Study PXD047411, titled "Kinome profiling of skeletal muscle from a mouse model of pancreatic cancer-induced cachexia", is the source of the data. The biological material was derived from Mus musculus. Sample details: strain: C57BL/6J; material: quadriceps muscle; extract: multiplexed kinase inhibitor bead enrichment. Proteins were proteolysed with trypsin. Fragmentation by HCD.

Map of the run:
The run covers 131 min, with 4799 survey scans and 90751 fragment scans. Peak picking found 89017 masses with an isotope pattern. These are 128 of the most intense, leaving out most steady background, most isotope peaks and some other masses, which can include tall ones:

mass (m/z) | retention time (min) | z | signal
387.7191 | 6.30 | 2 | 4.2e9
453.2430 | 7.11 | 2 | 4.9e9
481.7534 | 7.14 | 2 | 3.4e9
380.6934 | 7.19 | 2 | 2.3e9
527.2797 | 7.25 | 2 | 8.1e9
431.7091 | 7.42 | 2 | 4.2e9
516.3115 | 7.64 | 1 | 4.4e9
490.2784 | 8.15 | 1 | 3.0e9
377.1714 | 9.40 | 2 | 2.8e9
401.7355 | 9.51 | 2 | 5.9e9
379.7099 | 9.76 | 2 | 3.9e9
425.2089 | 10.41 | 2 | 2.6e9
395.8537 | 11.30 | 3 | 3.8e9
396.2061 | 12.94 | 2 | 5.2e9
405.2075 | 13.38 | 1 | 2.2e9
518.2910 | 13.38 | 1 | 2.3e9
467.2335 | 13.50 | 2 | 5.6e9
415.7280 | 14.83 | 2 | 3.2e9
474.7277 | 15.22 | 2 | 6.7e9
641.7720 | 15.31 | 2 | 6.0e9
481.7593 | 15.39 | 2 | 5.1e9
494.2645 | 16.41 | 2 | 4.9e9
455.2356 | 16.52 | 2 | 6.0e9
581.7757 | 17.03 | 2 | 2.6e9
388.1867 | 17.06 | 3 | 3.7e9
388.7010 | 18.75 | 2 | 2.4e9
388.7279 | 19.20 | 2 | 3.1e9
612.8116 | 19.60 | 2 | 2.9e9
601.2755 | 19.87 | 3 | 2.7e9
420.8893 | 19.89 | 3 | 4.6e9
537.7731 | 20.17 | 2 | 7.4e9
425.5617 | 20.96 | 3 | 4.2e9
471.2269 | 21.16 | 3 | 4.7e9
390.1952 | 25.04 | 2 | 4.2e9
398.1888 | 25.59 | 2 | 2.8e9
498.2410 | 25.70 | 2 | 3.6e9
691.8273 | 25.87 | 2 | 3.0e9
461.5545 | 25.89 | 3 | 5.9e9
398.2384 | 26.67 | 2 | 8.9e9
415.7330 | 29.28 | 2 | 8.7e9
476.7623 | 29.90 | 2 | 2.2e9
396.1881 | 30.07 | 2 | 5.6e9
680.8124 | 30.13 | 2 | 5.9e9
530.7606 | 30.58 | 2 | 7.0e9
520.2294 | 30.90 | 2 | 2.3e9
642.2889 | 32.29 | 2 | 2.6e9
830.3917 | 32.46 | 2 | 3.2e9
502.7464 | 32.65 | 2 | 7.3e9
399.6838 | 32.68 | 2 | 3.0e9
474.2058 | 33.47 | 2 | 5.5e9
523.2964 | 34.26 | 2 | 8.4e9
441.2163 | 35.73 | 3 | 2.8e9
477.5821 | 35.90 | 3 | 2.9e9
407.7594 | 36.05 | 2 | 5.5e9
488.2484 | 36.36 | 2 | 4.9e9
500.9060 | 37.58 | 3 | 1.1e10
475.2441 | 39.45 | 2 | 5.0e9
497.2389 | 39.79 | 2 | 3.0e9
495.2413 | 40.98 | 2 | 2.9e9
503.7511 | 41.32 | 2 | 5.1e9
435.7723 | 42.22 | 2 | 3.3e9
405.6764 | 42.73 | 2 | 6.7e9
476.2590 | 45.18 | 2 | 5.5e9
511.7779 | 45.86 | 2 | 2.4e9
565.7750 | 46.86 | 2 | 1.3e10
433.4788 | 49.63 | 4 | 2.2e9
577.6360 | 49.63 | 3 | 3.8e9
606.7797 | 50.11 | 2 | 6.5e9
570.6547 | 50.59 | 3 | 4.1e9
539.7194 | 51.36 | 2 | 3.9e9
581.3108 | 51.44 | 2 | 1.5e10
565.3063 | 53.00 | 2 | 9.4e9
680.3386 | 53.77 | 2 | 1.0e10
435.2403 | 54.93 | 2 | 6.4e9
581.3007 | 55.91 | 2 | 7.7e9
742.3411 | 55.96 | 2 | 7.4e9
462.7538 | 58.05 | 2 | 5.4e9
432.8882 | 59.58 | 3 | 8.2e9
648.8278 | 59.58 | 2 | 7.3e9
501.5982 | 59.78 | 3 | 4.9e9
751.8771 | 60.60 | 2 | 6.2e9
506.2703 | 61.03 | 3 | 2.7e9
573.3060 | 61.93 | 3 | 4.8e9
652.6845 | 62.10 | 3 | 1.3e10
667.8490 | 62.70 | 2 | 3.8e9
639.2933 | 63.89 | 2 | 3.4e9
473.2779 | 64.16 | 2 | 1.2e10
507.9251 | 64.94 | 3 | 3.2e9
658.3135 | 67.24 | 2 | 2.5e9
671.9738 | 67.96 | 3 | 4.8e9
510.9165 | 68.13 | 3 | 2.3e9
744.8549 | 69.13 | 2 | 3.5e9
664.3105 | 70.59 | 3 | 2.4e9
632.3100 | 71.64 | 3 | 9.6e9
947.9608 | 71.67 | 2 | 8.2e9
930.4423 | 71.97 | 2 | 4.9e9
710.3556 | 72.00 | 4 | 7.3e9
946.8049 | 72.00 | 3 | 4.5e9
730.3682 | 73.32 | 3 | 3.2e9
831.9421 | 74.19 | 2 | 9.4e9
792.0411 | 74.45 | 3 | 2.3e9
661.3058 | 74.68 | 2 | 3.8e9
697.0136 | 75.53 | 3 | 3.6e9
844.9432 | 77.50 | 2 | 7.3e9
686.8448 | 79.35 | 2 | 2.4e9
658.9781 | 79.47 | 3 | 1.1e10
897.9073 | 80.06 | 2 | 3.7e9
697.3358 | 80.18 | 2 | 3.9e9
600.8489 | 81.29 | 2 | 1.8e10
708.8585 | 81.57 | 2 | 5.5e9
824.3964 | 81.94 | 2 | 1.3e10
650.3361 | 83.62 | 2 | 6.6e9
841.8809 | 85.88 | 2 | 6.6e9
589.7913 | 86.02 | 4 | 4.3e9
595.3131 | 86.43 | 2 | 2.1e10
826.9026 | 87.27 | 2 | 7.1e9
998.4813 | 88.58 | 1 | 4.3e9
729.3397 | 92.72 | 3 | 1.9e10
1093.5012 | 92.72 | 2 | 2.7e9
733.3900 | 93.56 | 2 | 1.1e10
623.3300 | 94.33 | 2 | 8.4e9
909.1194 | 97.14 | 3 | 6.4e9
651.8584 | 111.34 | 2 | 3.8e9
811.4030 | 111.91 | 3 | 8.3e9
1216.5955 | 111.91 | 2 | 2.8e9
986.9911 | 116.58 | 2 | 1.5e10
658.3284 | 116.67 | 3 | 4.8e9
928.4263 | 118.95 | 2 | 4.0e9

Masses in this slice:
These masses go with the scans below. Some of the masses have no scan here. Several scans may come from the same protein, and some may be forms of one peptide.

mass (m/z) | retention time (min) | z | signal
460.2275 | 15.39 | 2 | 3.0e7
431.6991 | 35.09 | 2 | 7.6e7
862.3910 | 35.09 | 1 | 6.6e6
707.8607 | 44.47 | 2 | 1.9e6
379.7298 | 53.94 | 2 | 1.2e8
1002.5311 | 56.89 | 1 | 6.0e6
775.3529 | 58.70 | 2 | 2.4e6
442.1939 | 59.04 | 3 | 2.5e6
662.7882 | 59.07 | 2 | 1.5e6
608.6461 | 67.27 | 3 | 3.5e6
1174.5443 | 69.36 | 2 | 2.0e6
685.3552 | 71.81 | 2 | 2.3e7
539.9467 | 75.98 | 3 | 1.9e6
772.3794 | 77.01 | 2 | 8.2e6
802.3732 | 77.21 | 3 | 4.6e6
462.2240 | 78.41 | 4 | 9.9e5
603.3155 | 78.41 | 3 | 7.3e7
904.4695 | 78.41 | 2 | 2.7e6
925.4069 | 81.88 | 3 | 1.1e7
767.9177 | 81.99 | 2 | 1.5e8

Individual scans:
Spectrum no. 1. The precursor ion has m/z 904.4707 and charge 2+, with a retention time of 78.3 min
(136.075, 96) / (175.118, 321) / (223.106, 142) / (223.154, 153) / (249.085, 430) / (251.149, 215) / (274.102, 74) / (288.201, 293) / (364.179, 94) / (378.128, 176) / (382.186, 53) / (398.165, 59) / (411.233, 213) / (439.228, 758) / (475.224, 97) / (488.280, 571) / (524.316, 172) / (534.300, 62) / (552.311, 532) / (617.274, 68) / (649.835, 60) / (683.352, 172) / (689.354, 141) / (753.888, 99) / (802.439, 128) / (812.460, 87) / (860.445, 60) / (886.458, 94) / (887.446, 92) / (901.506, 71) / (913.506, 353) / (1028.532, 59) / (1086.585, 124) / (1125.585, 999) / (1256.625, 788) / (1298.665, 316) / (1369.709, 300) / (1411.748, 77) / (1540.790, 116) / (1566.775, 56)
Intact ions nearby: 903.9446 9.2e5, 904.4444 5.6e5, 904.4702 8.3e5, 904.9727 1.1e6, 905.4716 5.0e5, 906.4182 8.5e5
Match: TSIHIMPDTPEINLAR
Assignment confidence: high, 99%
Source protein: Nebulin (Neb, A0A571BF58)
Fragment ions: 175.12 y1; 223.15 int IH-CO; 251.15 int IH; 382.19 int HIM; 411.23 a4; 439.23 b4; 524.32 a5; 534.30 b5-H2O; 552.31 b5; 683.35 b6; 753.89 y13++; 812.46 y7; 913.51 y8; 1028.53 y9; 1125.59 y10; 1256.63 y11; 1369.71 y12

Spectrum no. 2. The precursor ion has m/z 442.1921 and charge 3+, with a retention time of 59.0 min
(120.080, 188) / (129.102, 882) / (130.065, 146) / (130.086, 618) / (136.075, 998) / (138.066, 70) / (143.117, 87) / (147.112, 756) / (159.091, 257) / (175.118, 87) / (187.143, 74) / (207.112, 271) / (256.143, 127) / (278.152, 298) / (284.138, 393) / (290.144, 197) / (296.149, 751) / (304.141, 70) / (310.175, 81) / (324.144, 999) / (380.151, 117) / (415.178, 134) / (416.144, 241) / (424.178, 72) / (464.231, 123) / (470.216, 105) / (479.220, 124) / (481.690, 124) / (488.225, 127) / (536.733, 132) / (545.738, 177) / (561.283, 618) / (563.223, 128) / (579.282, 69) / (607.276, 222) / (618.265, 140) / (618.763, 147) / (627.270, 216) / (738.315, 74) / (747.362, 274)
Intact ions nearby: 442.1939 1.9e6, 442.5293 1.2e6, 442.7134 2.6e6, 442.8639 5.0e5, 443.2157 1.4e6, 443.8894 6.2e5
Match: AYDLQSDAIYK + a calcium ion in place of two protons (+37.947 Da) (site open)
Assignment confidence: fairly high, 90%
Source protein: Nebulin (Neb, A0A571BF58)
Fragment ions: 129.10 y1-H2O; 130.09 y1-NH3; 136.08 imm(Y); 147.11 y1; 207.11 a2; 310.18 y2; 479.22 y8-H2O++; 488.23 y8++; 536.73 y9-H2O++; 545.74 y9++; 618.27 y10-H2O++; 618.76 y10-NH3++; 627.27 y10++

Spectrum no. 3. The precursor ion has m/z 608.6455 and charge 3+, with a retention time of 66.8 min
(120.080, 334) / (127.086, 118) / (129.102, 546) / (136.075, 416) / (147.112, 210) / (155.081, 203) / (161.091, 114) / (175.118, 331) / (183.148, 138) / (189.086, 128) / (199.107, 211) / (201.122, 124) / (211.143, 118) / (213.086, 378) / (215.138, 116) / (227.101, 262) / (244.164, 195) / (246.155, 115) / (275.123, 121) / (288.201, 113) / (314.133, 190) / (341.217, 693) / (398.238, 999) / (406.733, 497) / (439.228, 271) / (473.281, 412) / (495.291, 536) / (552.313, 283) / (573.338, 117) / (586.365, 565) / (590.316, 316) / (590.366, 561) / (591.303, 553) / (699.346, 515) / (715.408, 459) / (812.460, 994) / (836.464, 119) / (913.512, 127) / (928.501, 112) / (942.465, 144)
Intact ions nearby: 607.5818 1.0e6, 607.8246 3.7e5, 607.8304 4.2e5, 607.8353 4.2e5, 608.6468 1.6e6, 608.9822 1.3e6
Compared with scan 1, the neutral mass is about 15.99 Da heavier. Shared peaks include that scan's b4, b5, y1, y7 and y8. Shifted by that mass: scan 1's b6 to 699.35.
Match: TSIHIM[Oxidation]PDTPEINLAR
Assignment confidence: high, 99%
Source protein: Nebulin (Neb, A0A571BF58)
Fragment ions: 161.09 a2; 175.12 y1; 189.09 b2; 246.16 y2; 314.13 int PDT; 341.22 int INL; 406.73 y7++; 439.23 b4; 473.28 y4; 552.31 b5; 586.37 y5; 699.35 b6; 715.41 y6; 812.46 y7; 913.51 y8

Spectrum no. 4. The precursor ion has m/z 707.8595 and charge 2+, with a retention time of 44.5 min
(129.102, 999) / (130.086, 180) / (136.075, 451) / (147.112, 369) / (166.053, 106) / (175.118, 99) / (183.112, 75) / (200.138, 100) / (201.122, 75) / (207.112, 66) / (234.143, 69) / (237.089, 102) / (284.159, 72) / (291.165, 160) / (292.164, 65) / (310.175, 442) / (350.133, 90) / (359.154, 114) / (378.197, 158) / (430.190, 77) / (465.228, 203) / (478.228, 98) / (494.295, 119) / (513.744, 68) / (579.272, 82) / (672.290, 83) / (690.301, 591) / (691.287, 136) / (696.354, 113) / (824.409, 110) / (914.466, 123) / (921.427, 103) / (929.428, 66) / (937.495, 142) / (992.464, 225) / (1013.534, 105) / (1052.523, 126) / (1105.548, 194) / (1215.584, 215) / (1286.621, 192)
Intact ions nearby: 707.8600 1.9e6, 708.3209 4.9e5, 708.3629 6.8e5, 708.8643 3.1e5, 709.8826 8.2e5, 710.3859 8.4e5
Match: KAYDLQSDAIYK
Assignment confidence: high, 99%
Source protein: Nebulin (Neb, A0A571BF58)
Fragment ions: 129.10 y1-H2O; 130.09 y1-NH3; 136.08 imm(Y); 147.11 y1; 183.11 b2-NH3; 200.14 b2; 292.16 y2-H2O; 310.18 y2; 350.13 int AYD; 478.23 b4; 494.30 y4; 696.35 y6; 824.41 y7; 921.43 b8; 937.50 y8; 992.46 b9; 1052.52 y9; 1105.55 b10; 1215.58 y10; 1286.62 y11

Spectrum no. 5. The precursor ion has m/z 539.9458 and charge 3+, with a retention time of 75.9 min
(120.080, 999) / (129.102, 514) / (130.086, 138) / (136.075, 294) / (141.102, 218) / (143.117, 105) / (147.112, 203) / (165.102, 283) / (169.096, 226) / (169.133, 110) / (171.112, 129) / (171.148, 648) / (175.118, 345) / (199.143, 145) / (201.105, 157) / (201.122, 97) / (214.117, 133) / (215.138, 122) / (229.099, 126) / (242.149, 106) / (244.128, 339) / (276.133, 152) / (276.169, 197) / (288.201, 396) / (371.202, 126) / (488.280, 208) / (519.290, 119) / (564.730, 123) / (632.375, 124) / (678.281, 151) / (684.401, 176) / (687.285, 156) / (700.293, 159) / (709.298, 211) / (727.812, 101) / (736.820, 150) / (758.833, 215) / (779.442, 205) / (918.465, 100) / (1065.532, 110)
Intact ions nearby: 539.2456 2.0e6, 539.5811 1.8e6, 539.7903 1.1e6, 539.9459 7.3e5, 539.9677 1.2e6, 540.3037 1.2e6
Match: FQSPVDM[Oxidation]LSILHSK
Assignment confidence: fairly high, 90%
Source protein: Nebulin (Neb, A0A571BF58)
Fragment ions: 120.08 imm(F); 129.10 y1-H2O; 130.09 y1-NH3; 147.11 y1; 276.13 b2; 371.20 y3; 684.40 y6

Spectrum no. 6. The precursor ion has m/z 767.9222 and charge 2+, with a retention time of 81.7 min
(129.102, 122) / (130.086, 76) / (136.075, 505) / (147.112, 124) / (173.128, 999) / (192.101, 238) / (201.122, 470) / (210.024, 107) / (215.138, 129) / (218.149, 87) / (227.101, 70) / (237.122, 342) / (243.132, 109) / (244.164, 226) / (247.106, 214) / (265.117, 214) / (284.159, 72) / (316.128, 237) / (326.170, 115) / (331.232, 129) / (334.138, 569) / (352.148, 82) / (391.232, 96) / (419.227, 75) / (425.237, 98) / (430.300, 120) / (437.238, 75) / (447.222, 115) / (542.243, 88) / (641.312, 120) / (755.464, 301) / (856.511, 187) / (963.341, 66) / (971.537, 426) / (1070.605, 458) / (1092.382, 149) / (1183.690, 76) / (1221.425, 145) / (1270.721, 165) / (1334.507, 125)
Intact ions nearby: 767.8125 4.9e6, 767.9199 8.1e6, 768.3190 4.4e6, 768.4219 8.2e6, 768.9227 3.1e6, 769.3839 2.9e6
Match: YTSIVDTPEVVLAK
Assignment confidence: high, 99%
Source protein: Nebulin (Neb, A0A571BF58)
Fragment ions: 129.10 y1-H2O; 130.09 y1-NH3; 136.08 imm(Y); 147.11 y1; 201.12 y2-NH3; 218.15 y2; 227.10 int PE; 237.12 a2; 247.11 b2-H2O; 265.12 b2; 326.17 int PEV; 331.23 y3; 334.14 b3-H2O; 352.15 b3; 425.24 int PEVV; 430.30 y4; 447.22 b4-H2O; 755.46 y7; 856.51 y8; 971.54 y9; 1070.61 y10; 1183.69 y11; 1270.72 y12

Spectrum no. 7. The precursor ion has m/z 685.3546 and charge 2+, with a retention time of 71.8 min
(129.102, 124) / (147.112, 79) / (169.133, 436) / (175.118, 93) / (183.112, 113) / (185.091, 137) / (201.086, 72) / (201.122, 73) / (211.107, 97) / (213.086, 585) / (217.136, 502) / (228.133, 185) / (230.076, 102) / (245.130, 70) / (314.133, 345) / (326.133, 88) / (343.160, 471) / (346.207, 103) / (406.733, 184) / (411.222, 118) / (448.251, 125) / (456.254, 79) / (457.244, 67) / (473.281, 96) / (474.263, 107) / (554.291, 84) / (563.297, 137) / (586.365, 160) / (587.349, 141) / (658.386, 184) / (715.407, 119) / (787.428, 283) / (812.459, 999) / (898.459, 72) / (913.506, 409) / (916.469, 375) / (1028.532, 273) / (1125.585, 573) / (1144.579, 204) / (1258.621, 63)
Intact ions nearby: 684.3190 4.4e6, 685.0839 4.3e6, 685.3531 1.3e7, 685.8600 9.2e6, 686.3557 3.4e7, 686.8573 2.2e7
Against scan 1, the neutral mass is about 438.23 Da lighter. The peaks in common include that scan's y1, y7, y8, y9 and y10.
Match: IMPDTPEINLAR
Assignment confidence: high, 99%
Source protein: Nebulin (Neb, A0A571BF58)
Fragment ions: 175.12 y1; 185.09 int PD-CO; 213.09 int PD; 217.14 a2; 228.13 int IN; 245.13 b2; 314.13 int PDT; 406.73 y7++; 448.25 y8-H2O++; 456.25 y4-NH3; 473.28 y4; 554.29 y10-H2O++; 563.30 y10++; 586.37 y5; 715.41 y6; 812.46 y7; 913.51 y8; 1028.53 y9; 1125.59 y10

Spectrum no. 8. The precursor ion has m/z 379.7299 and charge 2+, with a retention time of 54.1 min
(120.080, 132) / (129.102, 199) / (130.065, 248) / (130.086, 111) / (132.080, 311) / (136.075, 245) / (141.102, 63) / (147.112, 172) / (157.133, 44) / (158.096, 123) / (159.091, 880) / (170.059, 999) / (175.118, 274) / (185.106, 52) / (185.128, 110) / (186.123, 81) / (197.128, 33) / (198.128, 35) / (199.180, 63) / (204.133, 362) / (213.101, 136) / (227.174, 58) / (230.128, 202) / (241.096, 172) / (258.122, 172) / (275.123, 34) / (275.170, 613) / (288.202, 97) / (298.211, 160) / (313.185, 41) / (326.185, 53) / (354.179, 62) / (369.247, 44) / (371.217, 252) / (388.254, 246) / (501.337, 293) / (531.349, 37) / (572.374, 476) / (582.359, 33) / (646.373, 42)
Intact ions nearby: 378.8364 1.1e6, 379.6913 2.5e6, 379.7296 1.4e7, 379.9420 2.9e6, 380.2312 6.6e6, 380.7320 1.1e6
Match: WALIAGK
Assignment confidence: high, 99%
Source protein: Nebulin (Neb, A0A571BF58)
Fragment ions: 129.10 y1-H2O; 130.09 y1-NH3; 147.11 y1; 157.13 int AL-CO; 159.09 imm(W); 185.13 int AL; 186.12 y2-H2O; 199.18 int LI-CO; 204.13 y2; 227.17 int LI; 230.13 a2; 258.12 b2; 275.17 y3; 298.21 int ALI; 369.25 int ALIA; 371.22 precursor-NH3++; 388.25 y4; 501.34 y5; 572.37 y6

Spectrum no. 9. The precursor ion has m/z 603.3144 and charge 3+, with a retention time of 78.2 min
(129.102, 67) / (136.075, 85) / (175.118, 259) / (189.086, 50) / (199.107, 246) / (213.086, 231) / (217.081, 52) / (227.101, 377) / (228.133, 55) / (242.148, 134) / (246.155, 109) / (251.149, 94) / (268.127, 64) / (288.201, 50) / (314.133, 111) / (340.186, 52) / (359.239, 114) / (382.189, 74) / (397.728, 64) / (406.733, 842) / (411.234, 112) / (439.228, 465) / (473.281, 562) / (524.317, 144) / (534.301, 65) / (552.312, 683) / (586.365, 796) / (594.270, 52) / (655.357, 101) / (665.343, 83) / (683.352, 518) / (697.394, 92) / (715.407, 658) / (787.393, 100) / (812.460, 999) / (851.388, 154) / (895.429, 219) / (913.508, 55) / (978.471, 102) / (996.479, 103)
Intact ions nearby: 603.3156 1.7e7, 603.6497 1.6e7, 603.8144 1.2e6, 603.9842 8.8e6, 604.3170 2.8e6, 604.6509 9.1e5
Same neutral mass as scan 1, in a different charge state and at about the same time. Shared peaks include that scan's b4, b5, b6, y1, y7 and y8.
Match: TSIHIMPDTPEINLAR
Assignment confidence: high, 99%
Source protein: Nebulin (Neb, A0A571BF58)
Fragment ions: 175.12 y1; 189.09 b2; 199.11 int TP; 213.09 int PD; 217.08 int DT; 227.10 int PE; 228.13 int IN; 246.16 y2; 251.15 int IH; 314.13 int PDT; 340.19 int PEI; 359.24 y3; 382.19 int HIM; 397.73 y7-H2O++; 406.73 y7++; 411.23 a4; 439.23 b4; 473.28 y4; 524.32 a5; 534.30 b5-H2O; 552.31 b5; 586.37 y5; 655.36 a6; 665.34 b6-H2O; 683.35 b6; 697.39 y6-H2O; 715.41 y6; 812.46 y7; 895.43 b8; 913.51 y8; 978.47 b9-H2O; 996.48 b9

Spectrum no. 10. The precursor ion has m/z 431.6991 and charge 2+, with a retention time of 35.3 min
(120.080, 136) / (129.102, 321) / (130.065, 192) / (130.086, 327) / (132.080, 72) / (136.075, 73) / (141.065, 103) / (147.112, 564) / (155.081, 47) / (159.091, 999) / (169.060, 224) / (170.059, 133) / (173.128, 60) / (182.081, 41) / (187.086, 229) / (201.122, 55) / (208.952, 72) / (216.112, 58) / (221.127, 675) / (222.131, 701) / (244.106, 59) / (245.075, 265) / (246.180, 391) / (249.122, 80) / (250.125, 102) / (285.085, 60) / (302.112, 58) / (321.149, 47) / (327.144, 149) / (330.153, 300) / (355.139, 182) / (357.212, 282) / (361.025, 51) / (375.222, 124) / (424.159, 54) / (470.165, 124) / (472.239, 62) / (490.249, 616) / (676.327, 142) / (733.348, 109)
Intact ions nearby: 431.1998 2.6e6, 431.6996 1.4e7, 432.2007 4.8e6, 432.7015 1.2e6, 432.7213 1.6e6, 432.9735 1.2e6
Match: EGWDEVK
Assignment confidence: high, 99%
Source protein: Nebulin (Neb, A0A571BF58)
Fragment ions: 129.10 y1-H2O; 130.09 y1-NH3; 147.11 y1; 159.09 imm(W); 169.06 b2-H2O; 216.11 int GW-CO; 244.11 int GW; 245.08 int DE; 246.18 y2; 302.11 int WD; 330.15 y5-NH3++; 355.14 b3-H2O; 357.21 y3-H2O; 375.22 y3; 470.17 b4-H2O; 472.24 y4-H2O; 490.25 y4; 676.33 y5; 733.35 y6

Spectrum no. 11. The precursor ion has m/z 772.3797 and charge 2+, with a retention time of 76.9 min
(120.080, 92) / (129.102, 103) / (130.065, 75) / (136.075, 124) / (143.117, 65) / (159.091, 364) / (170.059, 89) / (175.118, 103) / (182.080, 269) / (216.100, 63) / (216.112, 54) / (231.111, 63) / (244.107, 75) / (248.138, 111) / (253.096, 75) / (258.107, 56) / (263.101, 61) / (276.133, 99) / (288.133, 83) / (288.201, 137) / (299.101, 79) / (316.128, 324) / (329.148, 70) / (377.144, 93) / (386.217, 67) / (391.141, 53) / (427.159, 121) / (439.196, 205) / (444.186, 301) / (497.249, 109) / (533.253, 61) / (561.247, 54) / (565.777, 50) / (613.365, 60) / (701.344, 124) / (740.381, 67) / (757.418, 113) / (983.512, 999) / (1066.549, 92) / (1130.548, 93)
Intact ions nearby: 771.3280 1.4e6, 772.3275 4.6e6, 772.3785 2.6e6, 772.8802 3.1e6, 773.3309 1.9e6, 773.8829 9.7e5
Match: GIGWM[Oxidation]PEGSPEVLR
Assignment confidence: fairly high, 90%
Source protein: Nebulin (Neb, A0A571BF58)
Fragment ions: 143.12 a2; 159.09 imm(W); 175.12 y1; 288.20 y2; 391.14 int GWM[Oxidation]; 497.25 b5-CH4SO; 533.25 a5; 561.25 b5; 565.78 y10++; 613.37 y5; 740.38 precursor-CH4SO++; 757.42 y7; 983.51 y9; 1066.55 y10-CH4SO; 1130.55 y10

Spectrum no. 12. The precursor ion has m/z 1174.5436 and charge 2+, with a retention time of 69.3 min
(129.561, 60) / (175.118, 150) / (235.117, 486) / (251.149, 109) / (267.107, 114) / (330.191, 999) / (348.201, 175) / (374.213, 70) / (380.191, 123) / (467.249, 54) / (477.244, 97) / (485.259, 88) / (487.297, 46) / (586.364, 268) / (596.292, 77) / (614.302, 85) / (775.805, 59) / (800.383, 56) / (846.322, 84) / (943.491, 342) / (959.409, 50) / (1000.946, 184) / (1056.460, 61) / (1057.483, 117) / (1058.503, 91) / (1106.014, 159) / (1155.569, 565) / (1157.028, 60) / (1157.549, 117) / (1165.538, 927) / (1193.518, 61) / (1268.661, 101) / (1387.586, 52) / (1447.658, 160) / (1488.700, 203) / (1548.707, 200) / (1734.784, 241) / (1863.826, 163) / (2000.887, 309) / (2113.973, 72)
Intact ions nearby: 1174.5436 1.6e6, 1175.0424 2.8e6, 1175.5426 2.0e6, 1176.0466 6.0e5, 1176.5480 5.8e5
Match: QYLHQWSCFPDQNDVIQAR
Assignment confidence: fairly high, 90%
Source protein: Nebulin (Neb, A0A571BF58)
Fragment ions: 175.12 y1; 374.21 y3; 487.30 y4; 586.36 y5; 943.49 y8; 1155.57 y10; 1165.54 precursor-H2O++; 1193.52 b9; 1387.59 b11-H2O

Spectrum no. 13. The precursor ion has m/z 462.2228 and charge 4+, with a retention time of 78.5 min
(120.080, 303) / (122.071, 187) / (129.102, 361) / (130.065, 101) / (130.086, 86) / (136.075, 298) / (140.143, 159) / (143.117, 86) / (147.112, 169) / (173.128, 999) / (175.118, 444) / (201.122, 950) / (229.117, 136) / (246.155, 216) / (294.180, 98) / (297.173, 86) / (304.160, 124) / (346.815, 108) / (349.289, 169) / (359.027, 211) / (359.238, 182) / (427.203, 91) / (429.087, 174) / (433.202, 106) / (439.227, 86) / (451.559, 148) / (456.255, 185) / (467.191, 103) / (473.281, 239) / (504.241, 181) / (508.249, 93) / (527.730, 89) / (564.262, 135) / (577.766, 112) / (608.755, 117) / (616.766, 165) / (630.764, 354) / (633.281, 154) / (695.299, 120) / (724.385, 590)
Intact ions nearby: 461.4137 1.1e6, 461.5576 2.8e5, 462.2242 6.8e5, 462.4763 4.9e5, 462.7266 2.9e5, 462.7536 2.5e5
Match: TSIHIMPDTPEINLAR, carrying a calcium ion in place of two protons (+37.947 Da) at an undetermined site
Assignment confidence: low, 40%
Source protein: Nebulin (Neb, A0A571BF58), if the peptide is right
Fragment ions: 175.12 y1; 246.16 y2; 359.24 y3; 439.23 b4; 456.26 y4-NH3; 467.19 b8++; 473.28 y4; 630.76 b11++

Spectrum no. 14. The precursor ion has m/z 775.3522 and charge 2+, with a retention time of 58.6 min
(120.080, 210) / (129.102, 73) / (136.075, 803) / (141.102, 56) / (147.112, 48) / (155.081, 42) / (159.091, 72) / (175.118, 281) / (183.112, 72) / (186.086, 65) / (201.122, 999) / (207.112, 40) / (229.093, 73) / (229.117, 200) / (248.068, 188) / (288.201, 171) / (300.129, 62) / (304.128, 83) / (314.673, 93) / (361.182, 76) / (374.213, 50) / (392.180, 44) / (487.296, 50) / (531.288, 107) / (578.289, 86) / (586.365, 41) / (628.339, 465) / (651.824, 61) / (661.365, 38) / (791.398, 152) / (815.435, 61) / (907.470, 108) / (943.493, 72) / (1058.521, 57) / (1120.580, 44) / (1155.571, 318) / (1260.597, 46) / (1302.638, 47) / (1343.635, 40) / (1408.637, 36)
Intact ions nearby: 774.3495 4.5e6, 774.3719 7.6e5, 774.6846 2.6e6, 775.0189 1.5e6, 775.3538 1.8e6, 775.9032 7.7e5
Relative to scan 12, the neutral mass is about 798.38 Da lighter. Shared peaks include scan 12's y1, y3, y4, y5, y8 and y10.
Match: SC[Carbamidomethyl]FPDQNDVIQAR
Assignment confidence: high, 99%
Source protein: Nebulin (Neb, A0A571BF58)
Fragment ions: 120.08 imm(F); 175.12 y1; 248.07 b2; 374.21 y3; 487.30 y4; 578.29 y10++; 586.37 y5; 651.82 y11++; 815.44 y7; 943.49 y8; 1058.52 y9; 1155.57 y10; 1302.64 y11

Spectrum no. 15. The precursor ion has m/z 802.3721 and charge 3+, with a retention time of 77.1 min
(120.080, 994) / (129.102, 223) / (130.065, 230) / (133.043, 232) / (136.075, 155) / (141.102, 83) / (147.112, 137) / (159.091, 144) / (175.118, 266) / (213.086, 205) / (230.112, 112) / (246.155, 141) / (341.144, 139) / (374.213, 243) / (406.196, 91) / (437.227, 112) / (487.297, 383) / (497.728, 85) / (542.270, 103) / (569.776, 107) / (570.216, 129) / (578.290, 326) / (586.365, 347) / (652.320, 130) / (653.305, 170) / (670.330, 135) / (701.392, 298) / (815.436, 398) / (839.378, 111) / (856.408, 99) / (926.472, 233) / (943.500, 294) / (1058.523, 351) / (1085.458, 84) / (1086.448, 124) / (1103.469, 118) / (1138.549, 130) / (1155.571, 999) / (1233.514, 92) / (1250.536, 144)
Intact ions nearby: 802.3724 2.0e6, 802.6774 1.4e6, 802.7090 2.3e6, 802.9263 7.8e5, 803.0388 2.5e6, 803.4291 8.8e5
Against scan 12, this peptide measures about 57.02 Da heavier. Shared peaks include that scan's y1, y3, y4, y5, y8 and y10. Moved by the same mass: scan 12's b9 to 1250.54.
Match: QYLHQWSC[Carbamidomethyl]FPDQNDVIQAR
Assignment confidence: high, 99%
Source protein: Nebulin (Neb, A0A571BF58)
Fragment ions: 120.08 imm(F); 133.04 imm(C(cam)); 136.08 imm(Y); 159.09 imm(W); 175.12 y1; 213.09 int PD; 246.16 y2; 341.14 int PDQ; 374.21 y3; 487.30 y4; 542.27 b4; 569.78 y10-NH3++; 570.22 int PDQND; 578.29 y10++; 586.37 y5; 652.32 b5-H2O; 653.31 b5-NH3; 670.33 b5; 701.39 y6; 815.44 y7; 839.38 b6-NH3; 856.41 b6; 926.47 y8-NH3; 943.50 y8; 1058.52 y9; 1085.46 b8-H2O; 1086.45 b8-NH3; 1103.47 b8; 1138.55 y10-NH3; 1155.57 y10; 1233.51 b9-NH3; 1250.54 b9

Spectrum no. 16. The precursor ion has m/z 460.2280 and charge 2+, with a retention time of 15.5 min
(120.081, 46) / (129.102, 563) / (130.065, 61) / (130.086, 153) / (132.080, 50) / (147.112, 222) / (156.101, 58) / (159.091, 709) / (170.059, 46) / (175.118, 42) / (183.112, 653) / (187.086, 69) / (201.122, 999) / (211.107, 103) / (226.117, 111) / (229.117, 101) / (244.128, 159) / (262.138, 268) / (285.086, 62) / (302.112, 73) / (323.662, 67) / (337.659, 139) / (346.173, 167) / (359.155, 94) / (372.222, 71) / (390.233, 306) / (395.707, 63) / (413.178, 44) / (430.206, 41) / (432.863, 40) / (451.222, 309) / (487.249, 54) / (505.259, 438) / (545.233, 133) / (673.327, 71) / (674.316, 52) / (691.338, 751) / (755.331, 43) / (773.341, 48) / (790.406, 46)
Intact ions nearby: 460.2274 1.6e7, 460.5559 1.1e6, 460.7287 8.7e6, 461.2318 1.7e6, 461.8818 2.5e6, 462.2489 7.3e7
Match: EVWDKDK
Assignment confidence: high, 99%
Source protein: Nebulin (Neb, A0A571BF58)
Fragment ions: 129.10 y1-H2O; 130.09 y1-NH3; 147.11 y1; 159.09 imm(W); 201.12 a2; 211.11 b2-H2O; 229.12 b2; 244.13 y2-H2O; 262.14 y2; 302.11 int WD; 337.66 y5-NH3++; 346.17 y5++; 359.16 int DKD; 372.22 y3-H2O; 390.23 y3; 395.71 y6++; 430.21 int WDK; 451.22 precursor-H2O++; 487.25 y4-H2O; 505.26 y4; 545.23 int WDKD; 673.33 y5-H2O; 674.32 y5-NH3; 691.34 y5; 755.33 b6-H2O; 773.34 b6; 790.41 y6

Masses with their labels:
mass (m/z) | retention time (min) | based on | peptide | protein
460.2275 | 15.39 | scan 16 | EVWDKDK | Neb
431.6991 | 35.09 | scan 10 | EGWDEVK | Neb
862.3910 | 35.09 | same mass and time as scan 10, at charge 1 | EGWDEVK | Neb
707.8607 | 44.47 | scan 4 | KAYDLQSDAIYK | Neb
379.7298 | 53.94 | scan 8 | WALIAGK | Neb
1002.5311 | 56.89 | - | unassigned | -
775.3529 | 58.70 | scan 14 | SC[Carbamidomethyl]FPDQNDVIQAR | Neb
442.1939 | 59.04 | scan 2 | AYDLQSDAIYK, carrying a calcium ion in place of two protons (+37.947 Da) at an undetermined site | Neb
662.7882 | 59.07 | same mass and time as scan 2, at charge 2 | AYDLQSDAIYK + a calcium ion in place of two protons (+37.947 Da) (site open) | Neb
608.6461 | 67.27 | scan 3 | TSIHIM[Oxidation]PDTPEINLAR | Neb
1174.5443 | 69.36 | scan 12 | QYLHQWSCFPDQNDVIQAR | Neb
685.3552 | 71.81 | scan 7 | IMPDTPEINLAR | Neb
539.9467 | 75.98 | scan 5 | FQSPVDM[Oxidation]LSILHSK | Neb
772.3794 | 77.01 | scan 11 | GIGWM[Oxidation]PEGSPEVLR | Neb
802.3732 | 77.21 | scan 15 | QYLHQWSC[Carbamidomethyl]FPDQNDVIQAR | Neb
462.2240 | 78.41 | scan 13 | TSIHIMPDTPEINLAR with a calcium ion in place of two protons (+37.947 Da); the site is not settled (only a guess) | Neb, if the peptide is right
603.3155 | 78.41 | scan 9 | TSIHIMPDTPEINLAR | Neb
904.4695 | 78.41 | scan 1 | TSIHIMPDTPEINLAR | Neb
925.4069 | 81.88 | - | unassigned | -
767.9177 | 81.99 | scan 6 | YTSIVDTPEVVLAK | Neb

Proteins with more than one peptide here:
- Scans 1, 2, 3, 4, 5, 6, 7, 8, 9, 10, 11, 12, 14, 15 and 16: 12 peptides of Nebulin (Neb, A0A571BF58). These scans cover residues 4565-4595, 4603-4616, 4638-4651, 4664-4686, 4699-4705, 4757-4763 and 4781-4794 of its 7523 residues. Scan 13 may belong here too.